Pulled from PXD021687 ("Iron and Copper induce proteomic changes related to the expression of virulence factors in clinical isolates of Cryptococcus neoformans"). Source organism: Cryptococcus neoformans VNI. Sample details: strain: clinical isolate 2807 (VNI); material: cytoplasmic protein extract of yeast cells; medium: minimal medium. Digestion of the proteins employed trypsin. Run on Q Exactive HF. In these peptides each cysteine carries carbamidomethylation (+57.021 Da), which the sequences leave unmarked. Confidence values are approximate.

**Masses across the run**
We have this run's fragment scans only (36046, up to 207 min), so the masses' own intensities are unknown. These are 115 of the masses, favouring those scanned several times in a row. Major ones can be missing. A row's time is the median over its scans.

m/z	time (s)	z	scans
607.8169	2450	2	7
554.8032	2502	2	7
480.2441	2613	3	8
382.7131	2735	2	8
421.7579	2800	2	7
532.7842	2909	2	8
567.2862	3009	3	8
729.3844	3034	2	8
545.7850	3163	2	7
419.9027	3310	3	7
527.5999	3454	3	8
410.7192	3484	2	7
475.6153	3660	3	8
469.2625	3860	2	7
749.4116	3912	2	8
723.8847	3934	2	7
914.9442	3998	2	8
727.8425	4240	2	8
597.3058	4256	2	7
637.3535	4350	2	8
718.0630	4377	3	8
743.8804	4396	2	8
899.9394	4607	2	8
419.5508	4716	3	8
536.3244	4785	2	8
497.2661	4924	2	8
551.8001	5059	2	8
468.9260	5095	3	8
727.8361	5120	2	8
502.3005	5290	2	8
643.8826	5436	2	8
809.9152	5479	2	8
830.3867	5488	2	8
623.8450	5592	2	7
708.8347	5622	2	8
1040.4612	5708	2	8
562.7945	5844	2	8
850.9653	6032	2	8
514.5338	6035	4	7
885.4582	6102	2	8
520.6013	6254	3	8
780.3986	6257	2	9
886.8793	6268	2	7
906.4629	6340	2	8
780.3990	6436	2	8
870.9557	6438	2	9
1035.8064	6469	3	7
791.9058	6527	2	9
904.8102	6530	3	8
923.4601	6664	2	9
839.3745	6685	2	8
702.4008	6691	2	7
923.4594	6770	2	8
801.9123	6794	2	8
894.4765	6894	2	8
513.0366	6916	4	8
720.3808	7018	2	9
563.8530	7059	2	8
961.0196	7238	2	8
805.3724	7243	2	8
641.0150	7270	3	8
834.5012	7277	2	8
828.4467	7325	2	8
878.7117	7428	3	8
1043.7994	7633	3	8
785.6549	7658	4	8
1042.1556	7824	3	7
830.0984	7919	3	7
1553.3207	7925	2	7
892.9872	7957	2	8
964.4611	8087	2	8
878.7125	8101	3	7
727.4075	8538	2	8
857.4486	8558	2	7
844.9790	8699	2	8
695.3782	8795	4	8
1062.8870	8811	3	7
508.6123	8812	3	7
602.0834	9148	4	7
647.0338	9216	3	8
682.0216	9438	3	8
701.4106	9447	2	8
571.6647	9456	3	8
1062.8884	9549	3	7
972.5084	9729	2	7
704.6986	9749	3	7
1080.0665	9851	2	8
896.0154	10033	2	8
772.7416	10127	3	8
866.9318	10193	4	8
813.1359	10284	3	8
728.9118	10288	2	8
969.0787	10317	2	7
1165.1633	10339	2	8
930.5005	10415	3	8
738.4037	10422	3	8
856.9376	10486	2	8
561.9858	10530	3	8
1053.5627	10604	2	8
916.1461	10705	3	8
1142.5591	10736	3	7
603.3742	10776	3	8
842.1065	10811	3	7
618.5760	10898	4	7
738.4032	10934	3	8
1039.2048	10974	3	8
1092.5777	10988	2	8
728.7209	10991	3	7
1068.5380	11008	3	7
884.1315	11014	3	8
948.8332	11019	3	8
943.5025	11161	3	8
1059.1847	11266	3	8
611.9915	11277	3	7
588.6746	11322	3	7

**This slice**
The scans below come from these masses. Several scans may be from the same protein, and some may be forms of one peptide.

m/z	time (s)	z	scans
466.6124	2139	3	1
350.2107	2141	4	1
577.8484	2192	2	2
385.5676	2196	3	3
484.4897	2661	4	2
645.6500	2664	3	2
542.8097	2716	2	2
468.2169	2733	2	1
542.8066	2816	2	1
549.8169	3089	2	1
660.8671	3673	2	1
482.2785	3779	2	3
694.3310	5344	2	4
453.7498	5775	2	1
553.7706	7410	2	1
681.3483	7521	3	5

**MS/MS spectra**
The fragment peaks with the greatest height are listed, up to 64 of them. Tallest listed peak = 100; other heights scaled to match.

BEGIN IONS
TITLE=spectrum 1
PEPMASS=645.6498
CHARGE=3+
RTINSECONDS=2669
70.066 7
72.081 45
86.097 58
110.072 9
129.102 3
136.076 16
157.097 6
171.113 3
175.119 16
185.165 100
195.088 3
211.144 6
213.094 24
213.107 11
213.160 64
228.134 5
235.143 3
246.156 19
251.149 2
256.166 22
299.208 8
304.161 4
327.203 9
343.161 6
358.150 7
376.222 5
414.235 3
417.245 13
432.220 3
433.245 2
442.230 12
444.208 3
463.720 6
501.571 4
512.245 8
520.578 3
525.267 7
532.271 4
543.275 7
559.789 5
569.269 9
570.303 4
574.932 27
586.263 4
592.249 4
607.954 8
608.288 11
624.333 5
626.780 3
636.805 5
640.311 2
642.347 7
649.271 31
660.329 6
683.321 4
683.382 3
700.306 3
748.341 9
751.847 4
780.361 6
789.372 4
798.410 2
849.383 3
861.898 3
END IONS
Top hit: IVYGHLDNPHEQDIER (prob. 99%)
From: Aconitate hydratase, mitochondrial (CNAG_01137, J9VL89)
Peak identities: 175.119 is y(1); 304.161 is y(2); 417.245 is y(3); 532.271 is y(4); 660.329 is y(5); 789.372 is y(6); 463.720 is y(7)²⁺; 512.245 is y(8)²⁺; 569.269 is y(9)²⁺; 626.780 is y(10)²⁺; 683.321 is y(11)²⁺; 751.847 is y(12)²⁺; 780.361 is y(13)²⁺; 520.578 is y(13)³⁺; 861.898 is y(14)²⁺; 574.932 is y(14)³⁺; 607.954 is y(15)³⁺; 213.160 is b(2); 376.222 is b(3); 433.245 is b(4); 570.303 is b(5); 683.382 is b(6); 798.410 is b(7); 185.165 is a(2); 195.088 is internal GH; 251.149 is internal HL; 343.161 is internal LDN; 358.150 is internal YGH; 70.066 is immonium P; 72.081 is immonium V; 86.097 is immonium L/I; 110.072 is immonium H; 136.076 is immonium Y; 608.288 is y(15)³⁺ iso1
Probably co-isolated: VGVADTVGCADAR/2 at m/z 645.81, with 157.097 is b(2); 246.156 is y(2); 256.166 is b(3); 327.203 is b(4); 432.220 is y(4); 442.230 is b(5); 543.275 is b(6); 592.249 is y(5); 642.347 is b(7); 649.271 is y(6); 748.341 is y(7); 849.383 is y(8)

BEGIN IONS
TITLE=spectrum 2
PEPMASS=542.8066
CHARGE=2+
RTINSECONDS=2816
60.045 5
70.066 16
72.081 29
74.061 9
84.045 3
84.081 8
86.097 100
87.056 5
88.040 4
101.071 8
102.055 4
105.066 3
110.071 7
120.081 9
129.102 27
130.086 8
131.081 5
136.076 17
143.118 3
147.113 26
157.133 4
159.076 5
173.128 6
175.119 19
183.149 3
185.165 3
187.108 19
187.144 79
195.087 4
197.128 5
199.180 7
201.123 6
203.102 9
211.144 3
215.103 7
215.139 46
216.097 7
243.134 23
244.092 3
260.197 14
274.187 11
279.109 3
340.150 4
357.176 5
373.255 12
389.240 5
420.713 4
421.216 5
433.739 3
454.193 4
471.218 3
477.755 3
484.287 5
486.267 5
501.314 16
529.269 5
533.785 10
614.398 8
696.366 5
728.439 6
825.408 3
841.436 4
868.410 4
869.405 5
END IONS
Top hit: IENNLQVVR (prob. 99%)
From: Aconitate hydratase, mitochondrial (CNAG_01137, J9VL89)
Peak identities: 175.119 is y(1); 274.187 is y(2); 373.255 is y(3); 501.314 is y(4); 614.398 is y(5); 728.439 is y(6); 486.267 is y(8)²⁺; 243.134 is b(2); 357.176 is b(3); 471.218 is b(4); 484.287 is y(4)-NH3; 477.755 is y(8)-NH3²⁺; 340.150 is b(3)-NH3; 454.193 is b(4)-NH3; 215.139 is a(2); 216.097 is internal EN-CO; 244.092 is internal EN; 72.081 is immonium V; 84.045 is immonium E-H2O; 86.097 is immonium L/I; 87.056 is immonium N; 101.071 is immonium Q; 102.055 is immonium E

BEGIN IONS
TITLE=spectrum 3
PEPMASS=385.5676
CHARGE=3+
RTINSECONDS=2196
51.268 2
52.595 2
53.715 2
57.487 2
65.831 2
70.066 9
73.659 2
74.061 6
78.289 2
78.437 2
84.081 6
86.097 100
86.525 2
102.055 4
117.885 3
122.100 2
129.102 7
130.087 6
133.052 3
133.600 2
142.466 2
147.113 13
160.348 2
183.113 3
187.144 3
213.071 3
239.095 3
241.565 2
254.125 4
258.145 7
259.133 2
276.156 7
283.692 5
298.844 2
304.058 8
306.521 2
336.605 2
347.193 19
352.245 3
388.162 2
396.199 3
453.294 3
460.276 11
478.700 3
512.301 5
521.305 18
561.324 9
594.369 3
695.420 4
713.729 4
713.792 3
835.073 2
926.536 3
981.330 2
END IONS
Top hit: LNRPLTLAEK (prob. 99%)
From: Aconitate hydratase, mitochondrial (CNAG_01137, J9VL89)
Peak identities: 147.113 is y(1); 74.061 is y(1)²⁺; 276.156 is y(2); 347.193 is y(3); 460.276 is y(4); 561.324 is y(5); 521.305 is y(9)²⁺; 594.369 is b(5); 695.420 is b(6); 129.102 is y(1)-H2O; 130.087 is y(1)-NH3; 258.145 is y(2)-H2O; 512.301 is y(9)-H2O²⁺; 70.066 is immonium P; 84.081 is immonium K-NH3; 86.097 is immonium L/I; 102.055 is immonium E

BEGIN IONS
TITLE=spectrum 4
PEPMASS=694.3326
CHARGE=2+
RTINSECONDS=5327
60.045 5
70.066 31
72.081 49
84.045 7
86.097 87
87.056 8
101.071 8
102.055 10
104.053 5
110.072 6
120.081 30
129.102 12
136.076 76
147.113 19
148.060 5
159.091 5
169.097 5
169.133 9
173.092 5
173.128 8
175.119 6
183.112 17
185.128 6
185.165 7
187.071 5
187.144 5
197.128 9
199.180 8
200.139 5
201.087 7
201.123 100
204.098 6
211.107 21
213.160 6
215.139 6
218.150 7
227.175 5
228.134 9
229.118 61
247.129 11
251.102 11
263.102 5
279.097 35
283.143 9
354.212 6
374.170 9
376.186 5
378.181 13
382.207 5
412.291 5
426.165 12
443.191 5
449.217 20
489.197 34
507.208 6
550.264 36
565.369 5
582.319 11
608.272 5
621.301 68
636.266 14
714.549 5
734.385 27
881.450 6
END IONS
Top hit: EVYDFLATACAK (prob. 99%)
From: Aconitate hydratase, mitochondrial (CNAG_01137, J9VL89)
Peak identities: 147.113 is y(1); 218.150 is y(2); 378.181 is y(3); 449.217 is y(4); 550.264 is y(5); 621.301 is y(6); 734.385 is y(7); 881.450 is y(8); 229.118 is b(2); 507.208 is b(4); 129.102 is y(1)-H2O; 200.139 is y(2)-H2O; 211.107 is b(2)-H2O; 374.170 is b(3)-H2O; 489.197 is b(4)-H2O; 636.266 is b(5)-H2O; 102.055 is a(1); 201.123 is a(2); 173.092 is internal AT; 185.128 is internal LA; 251.102 is internal YD-CO; 263.102 is internal DF; 279.097 is internal YD; 376.186 is internal DFL; 426.165 is internal YDF; 72.081 is immonium V; 84.045 is immonium E-H2O; 86.097 is immonium L/I; 120.081 is immonium F; 136.076 is immonium Y

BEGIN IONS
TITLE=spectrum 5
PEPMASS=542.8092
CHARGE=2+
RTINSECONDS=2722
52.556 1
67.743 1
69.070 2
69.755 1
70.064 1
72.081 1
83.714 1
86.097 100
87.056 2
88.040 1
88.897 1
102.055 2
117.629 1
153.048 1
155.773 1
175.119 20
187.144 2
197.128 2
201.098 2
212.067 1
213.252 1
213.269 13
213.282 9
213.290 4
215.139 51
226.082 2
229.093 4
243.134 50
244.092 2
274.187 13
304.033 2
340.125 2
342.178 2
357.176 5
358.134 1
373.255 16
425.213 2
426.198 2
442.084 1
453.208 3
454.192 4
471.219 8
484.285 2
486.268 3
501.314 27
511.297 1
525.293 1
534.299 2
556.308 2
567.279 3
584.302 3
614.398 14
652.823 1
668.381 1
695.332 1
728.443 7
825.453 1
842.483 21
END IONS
The same precursor as scan 2, but 2 min earlier. Recurring here: that scan's b(4), y(1), y(2), y(3), y(4), y(5), y(6) and y(8)²⁺.
Top hit: IENNLQVVR (prob. 99%)
From: Aconitate hydratase, mitochondrial (CNAG_01137, J9VL89)
Peak identities: 175.119 is y(1); 274.187 is y(2); 373.255 is y(3); 501.314 is y(4); 614.398 is y(5); 728.443 is y(6); 842.483 is y(7); 486.268 is y(8)²⁺; 243.134 is b(2); 357.176 is b(3); 471.219 is b(4); 584.302 is b(5); 484.285 is y(4)-NH3; 825.453 is y(7)-NH3; 453.208 is b(4)-H2O; 454.192 is b(4)-NH3; 567.279 is b(5)-NH3; 695.332 is b(6)-NH3; 215.139 is a(2); 556.308 is a(5); 534.299 is prec-NH3²⁺; 201.098 is internal NN-CO; 226.082 is internal EN-H2O; 229.093 is internal NN; 244.092 is internal EN; 340.125 is internal ENN-H2O; 342.178 is internal NNL; 358.134 is internal ENN; 72.081 is immonium V; 86.097 is immonium L/I; 87.056 is immonium N; 102.055 is immonium E

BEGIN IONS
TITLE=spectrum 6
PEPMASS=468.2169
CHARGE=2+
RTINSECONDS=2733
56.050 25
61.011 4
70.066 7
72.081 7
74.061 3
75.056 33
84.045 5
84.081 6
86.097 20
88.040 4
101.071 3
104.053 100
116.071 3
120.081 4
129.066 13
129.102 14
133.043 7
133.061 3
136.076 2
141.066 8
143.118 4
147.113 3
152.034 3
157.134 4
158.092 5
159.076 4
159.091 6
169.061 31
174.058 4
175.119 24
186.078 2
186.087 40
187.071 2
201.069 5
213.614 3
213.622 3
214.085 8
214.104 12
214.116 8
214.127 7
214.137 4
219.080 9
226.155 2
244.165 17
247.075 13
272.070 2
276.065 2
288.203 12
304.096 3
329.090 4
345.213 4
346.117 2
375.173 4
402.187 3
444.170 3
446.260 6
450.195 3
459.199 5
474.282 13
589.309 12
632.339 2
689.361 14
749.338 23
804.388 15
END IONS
Top hit: MN[Deamidated]GWTTPK (prob. 99%)
From: Aconitate hydratase, mitochondrial (CNAG_01137, J9VL89)
Peak identities: 147.113 is y(1); 244.165 is y(2); 345.213 is y(3); 446.260 is y(4); 632.339 is y(5); 689.361 is y(6); 804.388 is y(7); 247.075 is b(2); 304.096 is b(3); 129.102 is y(1)-H2O; 226.155 is y(2)-H2O; 219.080 is a(2); 70.066 is immonium P; 74.061 is immonium T; 84.081 is immonium K-NH3; 104.053 is immonium M; 159.091 is immonium W

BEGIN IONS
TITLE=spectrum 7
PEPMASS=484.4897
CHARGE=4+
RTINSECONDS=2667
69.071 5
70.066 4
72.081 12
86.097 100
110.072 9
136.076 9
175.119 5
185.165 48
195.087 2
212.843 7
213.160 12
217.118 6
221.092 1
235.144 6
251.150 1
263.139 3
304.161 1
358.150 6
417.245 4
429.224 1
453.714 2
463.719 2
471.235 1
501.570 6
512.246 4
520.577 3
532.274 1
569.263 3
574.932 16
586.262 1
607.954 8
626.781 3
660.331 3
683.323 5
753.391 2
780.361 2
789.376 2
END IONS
The same neutral mass as scan 1, in a different charge state and at about the same time. The peaks in common include that scan's y(8)²⁺, y(9)²⁺, y(10)²⁺, y(11)²⁺, y(13)²⁺, y(13)³⁺, y(14)³⁺ and y(15)³⁺.
Top hit: IVYGHLDNPHEQDIER (prob. 99%)
From: Aconitate hydratase, mitochondrial (CNAG_01137, J9VL89)
Peak identities: 175.119 is y(1); 304.161 is y(2); 417.245 is y(3); 532.274 is y(4); 660.331 is y(5); 789.376 is y(6); 463.719 is y(7)²⁺; 512.246 is y(8)²⁺; 569.263 is y(9)²⁺; 626.781 is y(10)²⁺; 683.323 is y(11)²⁺; 501.570 is y(12)³⁺; 780.361 is y(13)²⁺; 520.577 is y(13)³⁺; 574.932 is y(14)³⁺; 607.954 is y(15)³⁺; 213.160 is b(2); 185.165 is a(2); 195.087 is internal GH; 221.092 is internal YG; 235.144 is internal VY-CO; 251.150 is internal HL; 263.139 is internal VY; 358.150 is internal YGH; 471.235 is internal YGHL; 70.066 is immonium P; 72.081 is immonium V; 86.097 is immonium L/I; 110.072 is immonium H; 136.076 is immonium Y

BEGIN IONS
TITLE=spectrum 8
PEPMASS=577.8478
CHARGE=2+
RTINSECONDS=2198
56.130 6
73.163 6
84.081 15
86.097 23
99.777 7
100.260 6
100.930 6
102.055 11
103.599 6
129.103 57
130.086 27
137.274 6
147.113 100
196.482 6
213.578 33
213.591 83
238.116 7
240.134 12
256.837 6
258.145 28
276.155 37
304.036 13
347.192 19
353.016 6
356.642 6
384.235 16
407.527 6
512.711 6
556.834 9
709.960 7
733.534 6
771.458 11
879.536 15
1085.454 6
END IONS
The same neutral mass as scan 3, in a different charge state and at about the same time. Recurring here: that scan's y(1), y(2) and y(3).
Top hit: LNRPLTLAEK (prob. 90%)
From: Aconitate hydratase, mitochondrial (CNAG_01137, J9VL89)
Peak identities: 147.113 is y(1); 276.155 is y(2); 347.192 is y(3); 771.458 is y(7); 384.235 is b(3); 879.536 is b(8); 129.103 is y(1)-H2O; 130.086 is y(1)-NH3; 258.145 is y(2)-H2O; 84.081 is immonium K-NH3; 86.097 is immonium L/I; 102.055 is immonium E

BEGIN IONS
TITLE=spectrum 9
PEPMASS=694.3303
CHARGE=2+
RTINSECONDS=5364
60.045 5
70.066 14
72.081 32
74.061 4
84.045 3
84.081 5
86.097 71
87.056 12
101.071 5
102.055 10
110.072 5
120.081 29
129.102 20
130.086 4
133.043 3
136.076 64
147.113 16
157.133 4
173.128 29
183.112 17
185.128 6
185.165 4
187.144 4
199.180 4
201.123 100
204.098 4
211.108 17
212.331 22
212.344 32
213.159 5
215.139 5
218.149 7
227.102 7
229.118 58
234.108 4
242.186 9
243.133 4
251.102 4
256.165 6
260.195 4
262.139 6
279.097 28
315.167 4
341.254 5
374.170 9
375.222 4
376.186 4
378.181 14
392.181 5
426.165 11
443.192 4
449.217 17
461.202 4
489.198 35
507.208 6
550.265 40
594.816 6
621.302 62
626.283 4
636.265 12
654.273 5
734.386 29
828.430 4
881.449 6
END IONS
The same precursor as scan 4. Recurring here: scan 4's y(1), y(2), y(3), y(4), y(5), y(6), y(7) and y(8).
Top hit: EVYDFLATACAK (prob. 99%)
From: Aconitate hydratase, mitochondrial (CNAG_01137, J9VL89)
Peak identities: 147.113 is y(1); 218.149 is y(2); 378.181 is y(3); 449.217 is y(4); 550.265 is y(5); 621.302 is y(6); 734.386 is y(7); 881.449 is y(8); 229.118 is b(2); 392.181 is b(3); 507.208 is b(4); 654.273 is b(5); 129.102 is y(1)-H2O; 130.086 is y(1)-NH3; 211.108 is b(2)-H2O; 374.170 is b(3)-H2O; 489.198 is b(4)-H2O; 636.265 is b(5)-H2O; 102.055 is a(1); 201.123 is a(2); 626.283 is a(5); 157.133 is internal LA-CO; 185.128 is internal LA; 251.102 is internal YD-CO; 279.097 is internal YD; 376.186 is internal DFL; 426.165 is internal YDF; 72.081 is immonium V; 74.061 is immonium T; 84.045 is immonium E-H2O; 84.081 is immonium K-NH3; 86.097 is immonium L/I; 120.081 is immonium F; 133.043 is immonium C(cam); 136.076 is immonium Y

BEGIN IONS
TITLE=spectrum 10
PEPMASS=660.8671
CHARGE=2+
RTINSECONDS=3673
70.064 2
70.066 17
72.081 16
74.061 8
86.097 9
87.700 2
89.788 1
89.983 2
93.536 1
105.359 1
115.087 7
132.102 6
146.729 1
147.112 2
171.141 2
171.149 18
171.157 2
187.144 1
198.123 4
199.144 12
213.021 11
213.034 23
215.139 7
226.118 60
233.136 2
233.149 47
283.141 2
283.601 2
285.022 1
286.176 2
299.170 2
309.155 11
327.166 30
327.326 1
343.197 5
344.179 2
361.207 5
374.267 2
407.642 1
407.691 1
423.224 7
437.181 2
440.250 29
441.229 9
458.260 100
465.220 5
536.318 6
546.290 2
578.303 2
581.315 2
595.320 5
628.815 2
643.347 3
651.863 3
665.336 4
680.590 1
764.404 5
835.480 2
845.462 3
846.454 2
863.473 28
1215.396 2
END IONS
Top hit: MARVHKQPPTR (prob. 45%)
From: Transmembrane transporter Liz1p (CNAG_05993, J9VXT3), if the peptide is right
Peak identities: 863.473 is y(7); 458.260 is b(4); 595.320 is b(5); 581.315 is y(5)-NH3; 845.462 is y(7)-H2O; 846.454 is y(7)-NH3; 440.250 is b(4)-H2O; 441.229 is b(4)-NH3; 651.863 is prec-H2O²⁺; 70.066 is immonium P; 72.081 is immonium V; 74.061 is immonium T

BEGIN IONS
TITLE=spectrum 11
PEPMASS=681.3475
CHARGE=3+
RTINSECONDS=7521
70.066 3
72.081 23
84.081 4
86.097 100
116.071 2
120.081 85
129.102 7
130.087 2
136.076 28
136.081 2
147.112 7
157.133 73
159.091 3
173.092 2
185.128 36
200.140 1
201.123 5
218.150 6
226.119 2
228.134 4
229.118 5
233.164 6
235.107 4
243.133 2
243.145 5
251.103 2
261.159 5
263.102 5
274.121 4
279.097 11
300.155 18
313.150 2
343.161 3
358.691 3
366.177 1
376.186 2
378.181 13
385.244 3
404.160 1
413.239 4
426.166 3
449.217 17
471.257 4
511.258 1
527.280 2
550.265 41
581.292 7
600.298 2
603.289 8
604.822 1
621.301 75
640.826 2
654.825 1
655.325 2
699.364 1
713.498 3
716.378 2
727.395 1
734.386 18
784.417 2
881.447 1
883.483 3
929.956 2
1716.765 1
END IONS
Against scan 4, this peptide measures about 654.37 Da heavier. Shared peaks include scan 4's y(1), y(2), y(3), y(4), y(5), y(6), y(7) and y(8). Moved by the same mass: scan 4's b(2) to 883.483 (b(8) here).
Top hit: AIDINKEVYDFLATACAK (prob. 99%)
From: Aconitate hydratase, mitochondrial (CNAG_01137, J9VL89)
Peak identities: 147.112 is y(1); 218.150 is y(2); 378.181 is y(3); 449.217 is y(4); 550.265 is y(5); 621.301 is y(6); 734.386 is y(7); 881.447 is y(8); 185.128 is b(2); 300.155 is b(3); 413.239 is b(4); 527.280 is b(5); 784.417 is b(7); 883.483 is b(8); 581.292 is b(10)²⁺; 654.825 is b(11)²⁺; 129.102 is y(1)-H2O; 130.087 is y(1)-NH3; 200.140 is y(2)-H2O; 201.123 is y(2)-NH3; 603.289 is y(6)-H2O; 716.378 is y(7)-H2O; 358.691 is y(7)-H2O²⁺; 157.133 is a(2); 385.244 is a(4); 173.092 is internal AT; 228.134 is internal IN; 229.118 is internal ID; 233.164 is internal FL-CO; 235.107 is internal DF-CO; 243.145 is internal NK; 251.103 is internal YD-CO; 261.159 is internal FL; 263.102 is internal DF; 279.097 is internal YD; 343.161 is internal DIN; 376.186 is internal DFL; 404.160 is internal ATAC; 426.166 is internal YDF; 471.257 is internal DINK; 72.081 is immonium V; 84.081 is immonium K-NH3; 86.097 is immonium L/I; 120.081 is immonium F; 136.076 is immonium Y; 655.325 is b(11)²⁺ iso1

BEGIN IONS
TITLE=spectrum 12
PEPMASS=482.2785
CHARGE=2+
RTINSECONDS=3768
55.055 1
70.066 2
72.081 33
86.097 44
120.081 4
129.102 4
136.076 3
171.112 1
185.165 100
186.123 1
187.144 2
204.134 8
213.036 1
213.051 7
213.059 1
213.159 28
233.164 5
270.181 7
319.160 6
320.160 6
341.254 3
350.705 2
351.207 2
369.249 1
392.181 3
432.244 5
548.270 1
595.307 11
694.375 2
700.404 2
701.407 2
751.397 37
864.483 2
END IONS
Top hit: VIGVYLDGK (prob. 99%)
From: Aconitate hydratase, mitochondrial (CNAG_01137, J9VL89)
Peak identities: 204.134 is y(2); 319.160 is y(3); 432.244 is y(4); 595.307 is y(5); 694.375 is y(6); 751.397 is y(7); 864.483 is y(8); 213.159 is b(2); 270.181 is b(3); 369.249 is b(4); 129.102 is y(1)-H2O; 186.123 is y(2)-H2O; 185.165 is a(2); 341.254 is a(4); 171.112 is internal IG; 320.160 is internal GVY; 392.181 is internal YLD; 72.081 is immonium V; 86.097 is immonium L/I; 136.076 is immonium Y

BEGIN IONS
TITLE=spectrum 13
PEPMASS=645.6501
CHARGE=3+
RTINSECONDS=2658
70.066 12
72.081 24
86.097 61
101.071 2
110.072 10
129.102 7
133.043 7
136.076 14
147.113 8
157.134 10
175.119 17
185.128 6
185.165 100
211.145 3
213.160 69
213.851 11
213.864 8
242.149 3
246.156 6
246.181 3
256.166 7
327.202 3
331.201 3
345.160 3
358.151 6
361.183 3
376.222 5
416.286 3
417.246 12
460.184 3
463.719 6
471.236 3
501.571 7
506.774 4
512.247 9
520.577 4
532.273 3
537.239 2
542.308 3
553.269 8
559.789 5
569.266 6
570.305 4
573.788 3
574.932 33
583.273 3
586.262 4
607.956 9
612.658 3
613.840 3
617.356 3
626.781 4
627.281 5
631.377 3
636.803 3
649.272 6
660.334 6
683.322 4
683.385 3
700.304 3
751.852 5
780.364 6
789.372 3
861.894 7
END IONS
Same precursor as scan 1 and at about the same time. Shared peaks include that scan's y(10)²⁺, y(11)²⁺, y(12)²⁺, y(13)²⁺, y(13)³⁺, y(14)²⁺, y(14)³⁺ and y(15)³⁺.
Top hit: IVYGHLDNPHEQDIER (prob. 99%)
From: Aconitate hydratase, mitochondrial (CNAG_01137, J9VL89)
Peak identities: 175.119 is y(1); 417.246 is y(3); 532.273 is y(4); 660.334 is y(5); 789.372 is y(6); 463.719 is y(7)²⁺; 512.247 is y(8)²⁺; 569.266 is y(9)²⁺; 626.781 is y(10)²⁺; 683.322 is y(11)²⁺; 751.852 is y(12)²⁺; 780.364 is y(13)²⁺; 520.577 is y(13)³⁺; 861.894 is y(14)²⁺; 574.932 is y(14)³⁺; 607.956 is y(15)³⁺; 213.160 is b(2); 376.222 is b(3); 570.305 is b(5); 683.385 is b(6); 573.788 is b(10)²⁺; 185.165 is a(2); 542.308 is a(5); 358.151 is internal YGH; 471.236 is internal YGHL; 70.066 is immonium P; 72.081 is immonium V; 86.097 is immonium L/I; 101.071 is immonium Q; 110.072 is immonium H; 136.076 is immonium Y; 627.281 is y(10)²⁺ iso1
Probably co-isolated: ALCDAQSQGLVK/2 at m/z 645.33, with 147.113 is y(1); 185.128 is b(2); 246.181 is y(2); 345.160 is b(3); 416.286 is y(4); 460.184 is b(4); 631.377 is y(6)

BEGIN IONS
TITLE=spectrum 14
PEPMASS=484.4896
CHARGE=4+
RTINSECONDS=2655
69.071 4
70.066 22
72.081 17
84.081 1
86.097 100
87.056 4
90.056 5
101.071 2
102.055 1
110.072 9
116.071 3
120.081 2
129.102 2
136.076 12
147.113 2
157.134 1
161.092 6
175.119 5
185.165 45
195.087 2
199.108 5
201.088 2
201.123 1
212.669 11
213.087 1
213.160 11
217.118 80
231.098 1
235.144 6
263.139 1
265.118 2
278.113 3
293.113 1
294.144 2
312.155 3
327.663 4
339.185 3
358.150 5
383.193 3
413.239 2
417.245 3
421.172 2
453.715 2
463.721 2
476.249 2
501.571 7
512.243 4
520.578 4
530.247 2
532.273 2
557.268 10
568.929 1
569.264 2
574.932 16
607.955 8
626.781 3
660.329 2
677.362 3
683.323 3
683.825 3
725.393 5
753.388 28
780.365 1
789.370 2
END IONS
Same precursor as scan 7 and at about the same time. Shared peaks include scan 7's y(9)²⁺, y(10)²⁺, y(11)²⁺, y(12)³⁺, y(13)²⁺, y(13)³⁺, y(14)³⁺ and y(15)³⁺.
Top hit: IVYGHLDNPHEQDIER (prob. 99%)
From: Aconitate hydratase, mitochondrial (CNAG_01137, J9VL89)
Peak identities: 175.119 is y(1); 417.245 is y(3); 532.273 is y(4); 660.329 is y(5); 789.370 is y(6); 463.721 is y(7)²⁺; 512.243 is y(8)²⁺; 569.264 is y(9)²⁺; 626.781 is y(10)²⁺; 683.323 is y(11)²⁺; 501.571 is y(12)³⁺; 780.365 is y(13)²⁺; 520.578 is y(13)³⁺; 574.932 is y(14)³⁺; 607.955 is y(15)³⁺; 213.160 is b(2); 185.165 is a(2); 195.087 is internal GH; 235.144 is internal VY-CO; 263.139 is internal VY; 358.150 is internal YGH; 70.066 is immonium P; 72.081 is immonium V; 86.097 is immonium L/I; 87.056 is immonium N; 101.071 is immonium Q; 102.055 is immonium E; 110.072 is immonium H; 136.076 is immonium Y; 683.825 is y(11)²⁺ iso1

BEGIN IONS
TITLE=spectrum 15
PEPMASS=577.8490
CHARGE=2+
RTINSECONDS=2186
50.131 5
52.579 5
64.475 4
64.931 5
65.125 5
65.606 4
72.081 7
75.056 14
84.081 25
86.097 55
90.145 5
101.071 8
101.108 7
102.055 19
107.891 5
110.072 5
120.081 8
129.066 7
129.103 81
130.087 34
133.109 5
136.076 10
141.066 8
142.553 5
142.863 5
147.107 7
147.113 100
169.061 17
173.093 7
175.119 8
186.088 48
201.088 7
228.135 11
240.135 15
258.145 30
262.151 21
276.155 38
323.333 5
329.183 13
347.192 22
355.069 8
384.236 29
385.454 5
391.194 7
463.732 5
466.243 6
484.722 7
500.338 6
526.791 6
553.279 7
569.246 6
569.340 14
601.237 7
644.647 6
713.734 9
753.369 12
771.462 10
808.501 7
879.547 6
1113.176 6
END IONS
The same precursor as scan 8 and at about the same time. Recurring here: scan 8's b(3), b(8), y(1), y(2), y(3) and y(7).
Top hit: LNRPLTLAEK (prob. 99%)
From: Aconitate hydratase, mitochondrial (CNAG_01137, J9VL89)
Peak identities: 147.113 is y(1); 276.155 is y(2); 347.192 is y(3); 771.462 is y(7); 228.135 is b(2); 384.236 is b(3); 808.501 is b(7); 879.547 is b(8); 129.103 is y(1)-H2O; 130.087 is y(1)-NH3; 258.145 is y(2)-H2O; 329.183 is y(3)-H2O; 569.340 is prec-NH3²⁺; 173.093 is internal AE-CO; 201.088 is internal AE; 84.081 is immonium K-NH3; 86.097 is immonium L/I; 101.108 is immonium K; 102.055 is immonium E

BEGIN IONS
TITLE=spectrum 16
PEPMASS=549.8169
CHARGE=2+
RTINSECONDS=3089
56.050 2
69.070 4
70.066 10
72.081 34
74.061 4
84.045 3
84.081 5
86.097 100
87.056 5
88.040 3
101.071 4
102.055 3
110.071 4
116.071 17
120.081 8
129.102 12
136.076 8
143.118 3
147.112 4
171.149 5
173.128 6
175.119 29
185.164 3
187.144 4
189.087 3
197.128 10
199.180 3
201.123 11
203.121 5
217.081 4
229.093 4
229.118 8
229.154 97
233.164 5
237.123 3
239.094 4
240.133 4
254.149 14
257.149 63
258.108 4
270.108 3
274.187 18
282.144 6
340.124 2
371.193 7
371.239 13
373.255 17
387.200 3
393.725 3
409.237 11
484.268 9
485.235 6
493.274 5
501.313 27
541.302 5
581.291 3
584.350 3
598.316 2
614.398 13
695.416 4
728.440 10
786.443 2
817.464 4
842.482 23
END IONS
Relative to scan 5, this peptide measures about 14.02 Da heavier. The peaks in common include scan 5's y(1), y(2), y(3), y(4), y(5), y(6) and y(7). Shifted by that mass, divided by the ion's charge: scan 5's b(2) to 257.149, b(3) to 371.193, b(4) to 485.235, b(5) to 598.316, y(8)²⁺ to 493.274.
Top hit: IE[Methyl]NNLQVVR (prob. 90%)
From: Aconitate hydratase, mitochondrial (CNAG_01137, J9VL89)
Peak identities: 175.119 is y(1); 274.187 is y(2); 373.255 is y(3); 501.313 is y(4); 614.398 is y(5); 728.440 is y(6); 842.482 is y(7); 493.274 is y(8)²⁺; 257.149 is b(2); 371.193 is b(3); 485.235 is b(4); 598.316 is b(5); 484.268 is y(8)-H2O²⁺; 581.291 is b(5)-NH3; 229.154 is a(2); 541.302 is prec-NH3²⁺; 229.093 is internal NN; 258.108 is internal E[Methyl]N; 72.081 is immonium V; 84.045 is immonium Q-NH3; 86.097 is immonium L/I; 87.056 is immonium N; 101.071 is immonium Q

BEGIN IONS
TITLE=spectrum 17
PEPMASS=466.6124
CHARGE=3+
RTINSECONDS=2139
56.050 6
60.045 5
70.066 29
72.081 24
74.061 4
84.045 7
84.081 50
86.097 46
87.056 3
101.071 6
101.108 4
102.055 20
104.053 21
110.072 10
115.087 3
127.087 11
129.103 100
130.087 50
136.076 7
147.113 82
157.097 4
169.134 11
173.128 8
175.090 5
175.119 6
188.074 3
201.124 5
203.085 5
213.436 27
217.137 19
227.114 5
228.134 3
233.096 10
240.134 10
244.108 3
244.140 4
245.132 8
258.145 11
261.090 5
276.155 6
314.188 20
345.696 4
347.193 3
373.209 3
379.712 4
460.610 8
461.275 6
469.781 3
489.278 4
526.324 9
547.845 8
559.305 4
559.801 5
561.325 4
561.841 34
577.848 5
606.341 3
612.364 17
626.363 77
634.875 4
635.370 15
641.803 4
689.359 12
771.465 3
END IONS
Against scan 15, this peptide measures about 243.13 Da heavier. Shared peaks include that scan's y(1), y(2), y(3) and y(7).
Top hit: SRLNRPLTLAEK (prob. 99%)
From: Aconitate hydratase, mitochondrial (CNAG_01137, J9VL89)
Peak identities: 147.113 is y(1); 74.061 is y(1)²⁺; 276.155 is y(2); 347.193 is y(3); 561.325 is y(5); 771.465 is y(7); 577.848 is y(10)²⁺; 244.140 is b(2); 314.188 is b(5)²⁺; 469.781 is b(8)²⁺; 526.324 is b(9)²⁺; 561.841 is b(10)²⁺; 626.363 is b(11)²⁺; 129.103 is y(1)-H2O; 130.087 is y(1)-NH3; 258.145 is y(2)-H2O; 227.114 is b(2)-NH3; 60.045 is a(1); 460.610 is prec-H2O³⁺; 228.134 is internal LN; 70.066 is immonium P; 84.045 is immonium E-H2O; 84.081 is immonium K-NH3; 86.097 is immonium L/I; 87.056 is immonium N; 101.108 is immonium K; 102.055 is immonium E

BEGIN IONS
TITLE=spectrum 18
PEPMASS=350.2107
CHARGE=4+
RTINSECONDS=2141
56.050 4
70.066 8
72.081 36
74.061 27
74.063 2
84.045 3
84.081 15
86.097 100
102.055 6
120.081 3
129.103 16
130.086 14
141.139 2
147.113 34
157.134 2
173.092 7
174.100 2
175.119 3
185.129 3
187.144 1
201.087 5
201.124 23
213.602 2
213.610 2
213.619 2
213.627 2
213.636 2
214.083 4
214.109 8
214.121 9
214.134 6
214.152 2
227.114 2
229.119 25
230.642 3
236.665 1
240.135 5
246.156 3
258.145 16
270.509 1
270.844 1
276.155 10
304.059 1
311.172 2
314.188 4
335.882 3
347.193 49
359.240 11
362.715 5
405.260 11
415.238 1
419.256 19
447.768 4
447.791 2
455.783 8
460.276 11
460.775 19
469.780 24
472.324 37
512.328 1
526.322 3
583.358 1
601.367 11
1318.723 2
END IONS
Same neutral mass as scan 17, at another charge and at about the same time. Recurring here: scan 17's b(5)²⁺, b(8)²⁺, b(9)²⁺, y(1), y(1)²⁺, y(2) and y(3).
Top hit: SRLNRPLTLAEK (prob. 99%)
From: Aconitate hydratase, mitochondrial (CNAG_01137, J9VL89)
Peak identities: 147.113 is y(1); 74.061 is y(1)²⁺; 276.155 is y(2); 347.193 is y(3); 174.100 is y(3)²⁺; 460.276 is y(4); 230.642 is y(4)²⁺; 314.188 is b(5)²⁺; 362.715 is b(6)²⁺; 419.256 is b(7)²⁺; 469.780 is b(8)²⁺; 526.322 is b(9)²⁺; 129.103 is y(1)-H2O; 130.086 is y(1)-NH3; 258.145 is y(2)-H2O; 227.114 is b(2)-NH3; 460.775 is b(8)-H2O²⁺; 157.134 is internal LA-CO; 173.092 is internal AE-CO; 185.129 is internal LA; 201.087 is internal AE; 70.066 is immonium P; 84.045 is immonium E-H2O; 84.081 is immonium K-NH3; 86.097 is immonium L/I; 102.055 is immonium E

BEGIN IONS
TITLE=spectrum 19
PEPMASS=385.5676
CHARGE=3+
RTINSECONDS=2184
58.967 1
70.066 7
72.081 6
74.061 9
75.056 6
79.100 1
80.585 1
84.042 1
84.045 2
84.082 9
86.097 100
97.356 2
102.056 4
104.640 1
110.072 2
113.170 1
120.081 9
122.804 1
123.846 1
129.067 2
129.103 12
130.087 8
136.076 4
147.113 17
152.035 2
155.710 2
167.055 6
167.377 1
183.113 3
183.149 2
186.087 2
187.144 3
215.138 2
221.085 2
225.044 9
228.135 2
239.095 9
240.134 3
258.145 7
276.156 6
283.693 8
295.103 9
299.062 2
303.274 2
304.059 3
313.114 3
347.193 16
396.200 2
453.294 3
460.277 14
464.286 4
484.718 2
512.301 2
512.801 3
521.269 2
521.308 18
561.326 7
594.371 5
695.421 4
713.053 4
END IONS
Same precursor as scan 3 and at about the same time. The peaks in common include scan 3's b(6), y(1), y(1)²⁺, y(2), y(3), y(4), y(5) and y(9)²⁺.
Top hit: LNRPLTLAEK (prob. 99%)
From: Aconitate hydratase, mitochondrial (CNAG_01137, J9VL89)
Peak identities: 147.113 is y(1); 74.061 is y(1)²⁺; 276.156 is y(2); 347.193 is y(3); 460.277 is y(4); 561.326 is y(5); 464.286 is y(8)²⁺; 521.308 is y(9)²⁺; 228.135 is b(2); 594.371 is b(5); 695.421 is b(6); 129.103 is y(1)-H2O; 130.087 is y(1)-NH3; 258.145 is y(2)-H2O; 512.301 is y(9)-H2O²⁺; 187.144 is internal LT-CO; 215.138 is internal LT; 70.066 is immonium P; 84.045 is immonium E-H2O; 84.082 is immonium K-NH3; 86.097 is immonium L/I; 102.056 is immonium E

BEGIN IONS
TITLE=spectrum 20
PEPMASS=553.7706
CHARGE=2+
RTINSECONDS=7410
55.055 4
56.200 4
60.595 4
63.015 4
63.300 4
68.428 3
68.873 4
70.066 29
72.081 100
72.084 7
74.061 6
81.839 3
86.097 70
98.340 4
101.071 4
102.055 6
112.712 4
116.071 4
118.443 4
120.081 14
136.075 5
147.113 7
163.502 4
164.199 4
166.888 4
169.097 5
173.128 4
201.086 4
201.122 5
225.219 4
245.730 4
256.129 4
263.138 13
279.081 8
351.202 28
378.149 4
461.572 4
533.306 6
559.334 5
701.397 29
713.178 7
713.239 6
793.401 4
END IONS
Top hit: unassigned

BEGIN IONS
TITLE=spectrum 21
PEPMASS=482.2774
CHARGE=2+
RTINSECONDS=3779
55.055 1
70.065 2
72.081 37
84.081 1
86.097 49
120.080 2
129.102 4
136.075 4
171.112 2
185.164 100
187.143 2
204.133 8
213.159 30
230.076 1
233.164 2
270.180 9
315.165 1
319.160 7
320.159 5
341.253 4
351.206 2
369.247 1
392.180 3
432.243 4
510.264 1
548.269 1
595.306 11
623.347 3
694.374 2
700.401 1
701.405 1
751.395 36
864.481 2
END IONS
The same precursor as scan 12 and at about the same time. Recurring here: scan 12's b(4), y(2), y(3), y(4), y(5), y(6), y(7) and y(8).
Top hit: VIGVYLDGK (prob. 99%)
From: Aconitate hydratase, mitochondrial (CNAG_01137, J9VL89)
Peak identities: 204.133 is y(2); 319.160 is y(3); 432.243 is y(4); 595.306 is y(5); 694.374 is y(6); 751.395 is y(7); 864.481 is y(8); 213.159 is b(2); 270.180 is b(3); 369.247 is b(4); 129.102 is y(1)-H2O; 185.164 is a(2); 341.253 is a(4); 171.112 is internal IG; 320.159 is internal GVY; 392.180 is internal YLD; 72.081 is immonium V; 84.081 is immonium K-NH3; 86.097 is immonium L/I; 136.075 is immonium Y

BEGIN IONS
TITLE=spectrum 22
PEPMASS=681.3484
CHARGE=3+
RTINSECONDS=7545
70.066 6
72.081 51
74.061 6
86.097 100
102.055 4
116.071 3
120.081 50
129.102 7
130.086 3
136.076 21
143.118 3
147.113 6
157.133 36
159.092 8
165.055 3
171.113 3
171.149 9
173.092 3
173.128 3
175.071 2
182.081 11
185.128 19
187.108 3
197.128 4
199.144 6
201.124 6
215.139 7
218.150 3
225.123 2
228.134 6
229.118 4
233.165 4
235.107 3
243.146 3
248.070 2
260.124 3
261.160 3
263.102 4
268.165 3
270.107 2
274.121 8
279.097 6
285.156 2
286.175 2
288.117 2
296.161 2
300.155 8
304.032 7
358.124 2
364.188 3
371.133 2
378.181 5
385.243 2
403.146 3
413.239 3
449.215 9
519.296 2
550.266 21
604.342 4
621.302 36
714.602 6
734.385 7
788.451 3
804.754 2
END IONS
The same precursor as scan 11 and at about the same time. Shared peaks include that scan's b(4), y(1), y(2), y(3), y(4), y(5), y(6) and y(7).
Top hit: AIDINKEVYDFLATACAK (prob. 99%)
From: Aconitate hydratase, mitochondrial (CNAG_01137, J9VL89)
Peak identities: 147.113 is y(1); 74.061 is y(1)²⁺; 218.150 is y(2); 378.181 is y(3); 449.215 is y(4); 550.266 is y(5); 621.302 is y(6); 734.385 is y(7); 185.128 is b(2); 300.155 is b(3); 413.239 is b(4); 129.102 is y(1)-H2O; 130.086 is y(1)-NH3; 201.124 is y(2)-NH3; 157.133 is a(2); 385.243 is a(4); 173.092 is internal AT; 228.134 is internal IN; 229.118 is internal ID; 233.165 is internal FL-CO; 235.107 is internal DF-CO; 243.146 is internal NK; 261.160 is internal FL; 263.102 is internal DF; 268.165 is internal LAT-H2O; 279.097 is internal YD; 286.175 is internal LAT; 72.081 is immonium V; 86.097 is immonium L/I; 102.055 is immonium E; 120.081 is immonium F; 136.076 is immonium Y

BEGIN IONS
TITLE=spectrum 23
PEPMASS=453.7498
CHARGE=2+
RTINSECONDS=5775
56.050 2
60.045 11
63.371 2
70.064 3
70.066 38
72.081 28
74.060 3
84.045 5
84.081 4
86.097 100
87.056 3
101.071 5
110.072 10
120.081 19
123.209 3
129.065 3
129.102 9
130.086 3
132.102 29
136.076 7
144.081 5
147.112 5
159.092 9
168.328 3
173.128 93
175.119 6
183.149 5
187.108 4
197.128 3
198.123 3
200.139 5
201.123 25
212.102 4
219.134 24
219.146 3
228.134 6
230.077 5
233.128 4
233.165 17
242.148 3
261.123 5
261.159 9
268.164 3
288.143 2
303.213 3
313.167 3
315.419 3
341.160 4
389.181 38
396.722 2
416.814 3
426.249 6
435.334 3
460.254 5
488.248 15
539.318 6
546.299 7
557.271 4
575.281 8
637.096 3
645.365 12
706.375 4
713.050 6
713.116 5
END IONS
Top hit: no confident match

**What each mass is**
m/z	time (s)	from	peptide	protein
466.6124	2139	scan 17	SRLNRPLTLAEK	Aconitate hydratase, mitochondrial (J9VL89)
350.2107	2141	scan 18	SRLNRPLTLAEK	Aconitate hydratase, mitochondrial (J9VL89)
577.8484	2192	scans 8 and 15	LNRPLTLAEK	Aconitate hydratase, mitochondrial (J9VL89)
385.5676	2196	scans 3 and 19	LNRPLTLAEK	Aconitate hydratase, mitochondrial (J9VL89)
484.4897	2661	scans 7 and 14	IVYGHLDNPHEQDIER	Aconitate hydratase, mitochondrial (J9VL89)
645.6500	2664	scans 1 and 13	IVYGHLDNPHEQDIER	Aconitate hydratase, mitochondrial (J9VL89)
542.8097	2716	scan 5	IENNLQVVR	Aconitate hydratase, mitochondrial (J9VL89)
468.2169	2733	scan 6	MN[Deamidated]GWTTPK	Aconitate hydratase, mitochondrial (J9VL89)
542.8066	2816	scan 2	IENNLQVVR	Aconitate hydratase, mitochondrial (J9VL89)
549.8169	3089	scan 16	IE[Methyl]NNLQVVR	Aconitate hydratase, mitochondrial (J9VL89)
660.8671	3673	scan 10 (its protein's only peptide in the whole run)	MARVHKQPPTR (only a guess)	Transmembrane transporter Liz1p (J9VXT3), if the peptide is right (rests on one peptide)
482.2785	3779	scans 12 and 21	VIGVYLDGK	Aconitate hydratase, mitochondrial (J9VL89)
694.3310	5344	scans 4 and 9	EVYDFLATACAK	Aconitate hydratase, mitochondrial (J9VL89)
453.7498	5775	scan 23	unknown	-
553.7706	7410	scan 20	unknown	-
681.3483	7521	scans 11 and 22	AIDINKEVYDFLATACAK	Aconitate hydratase, mitochondrial (J9VL89)

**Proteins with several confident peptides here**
- Scans 1, 2, 3, 4, 5, 6, 7, 8, 9, 11, 12, 13, 14, 15, 16, 17, 18, 19, 21 and 22: 8 peptides of Aconitate hydratase, mitochondrial (CNAG_01137, J9VL89). These scans cover residues 53-89, 148-165 and 234-250 of its 792 residues.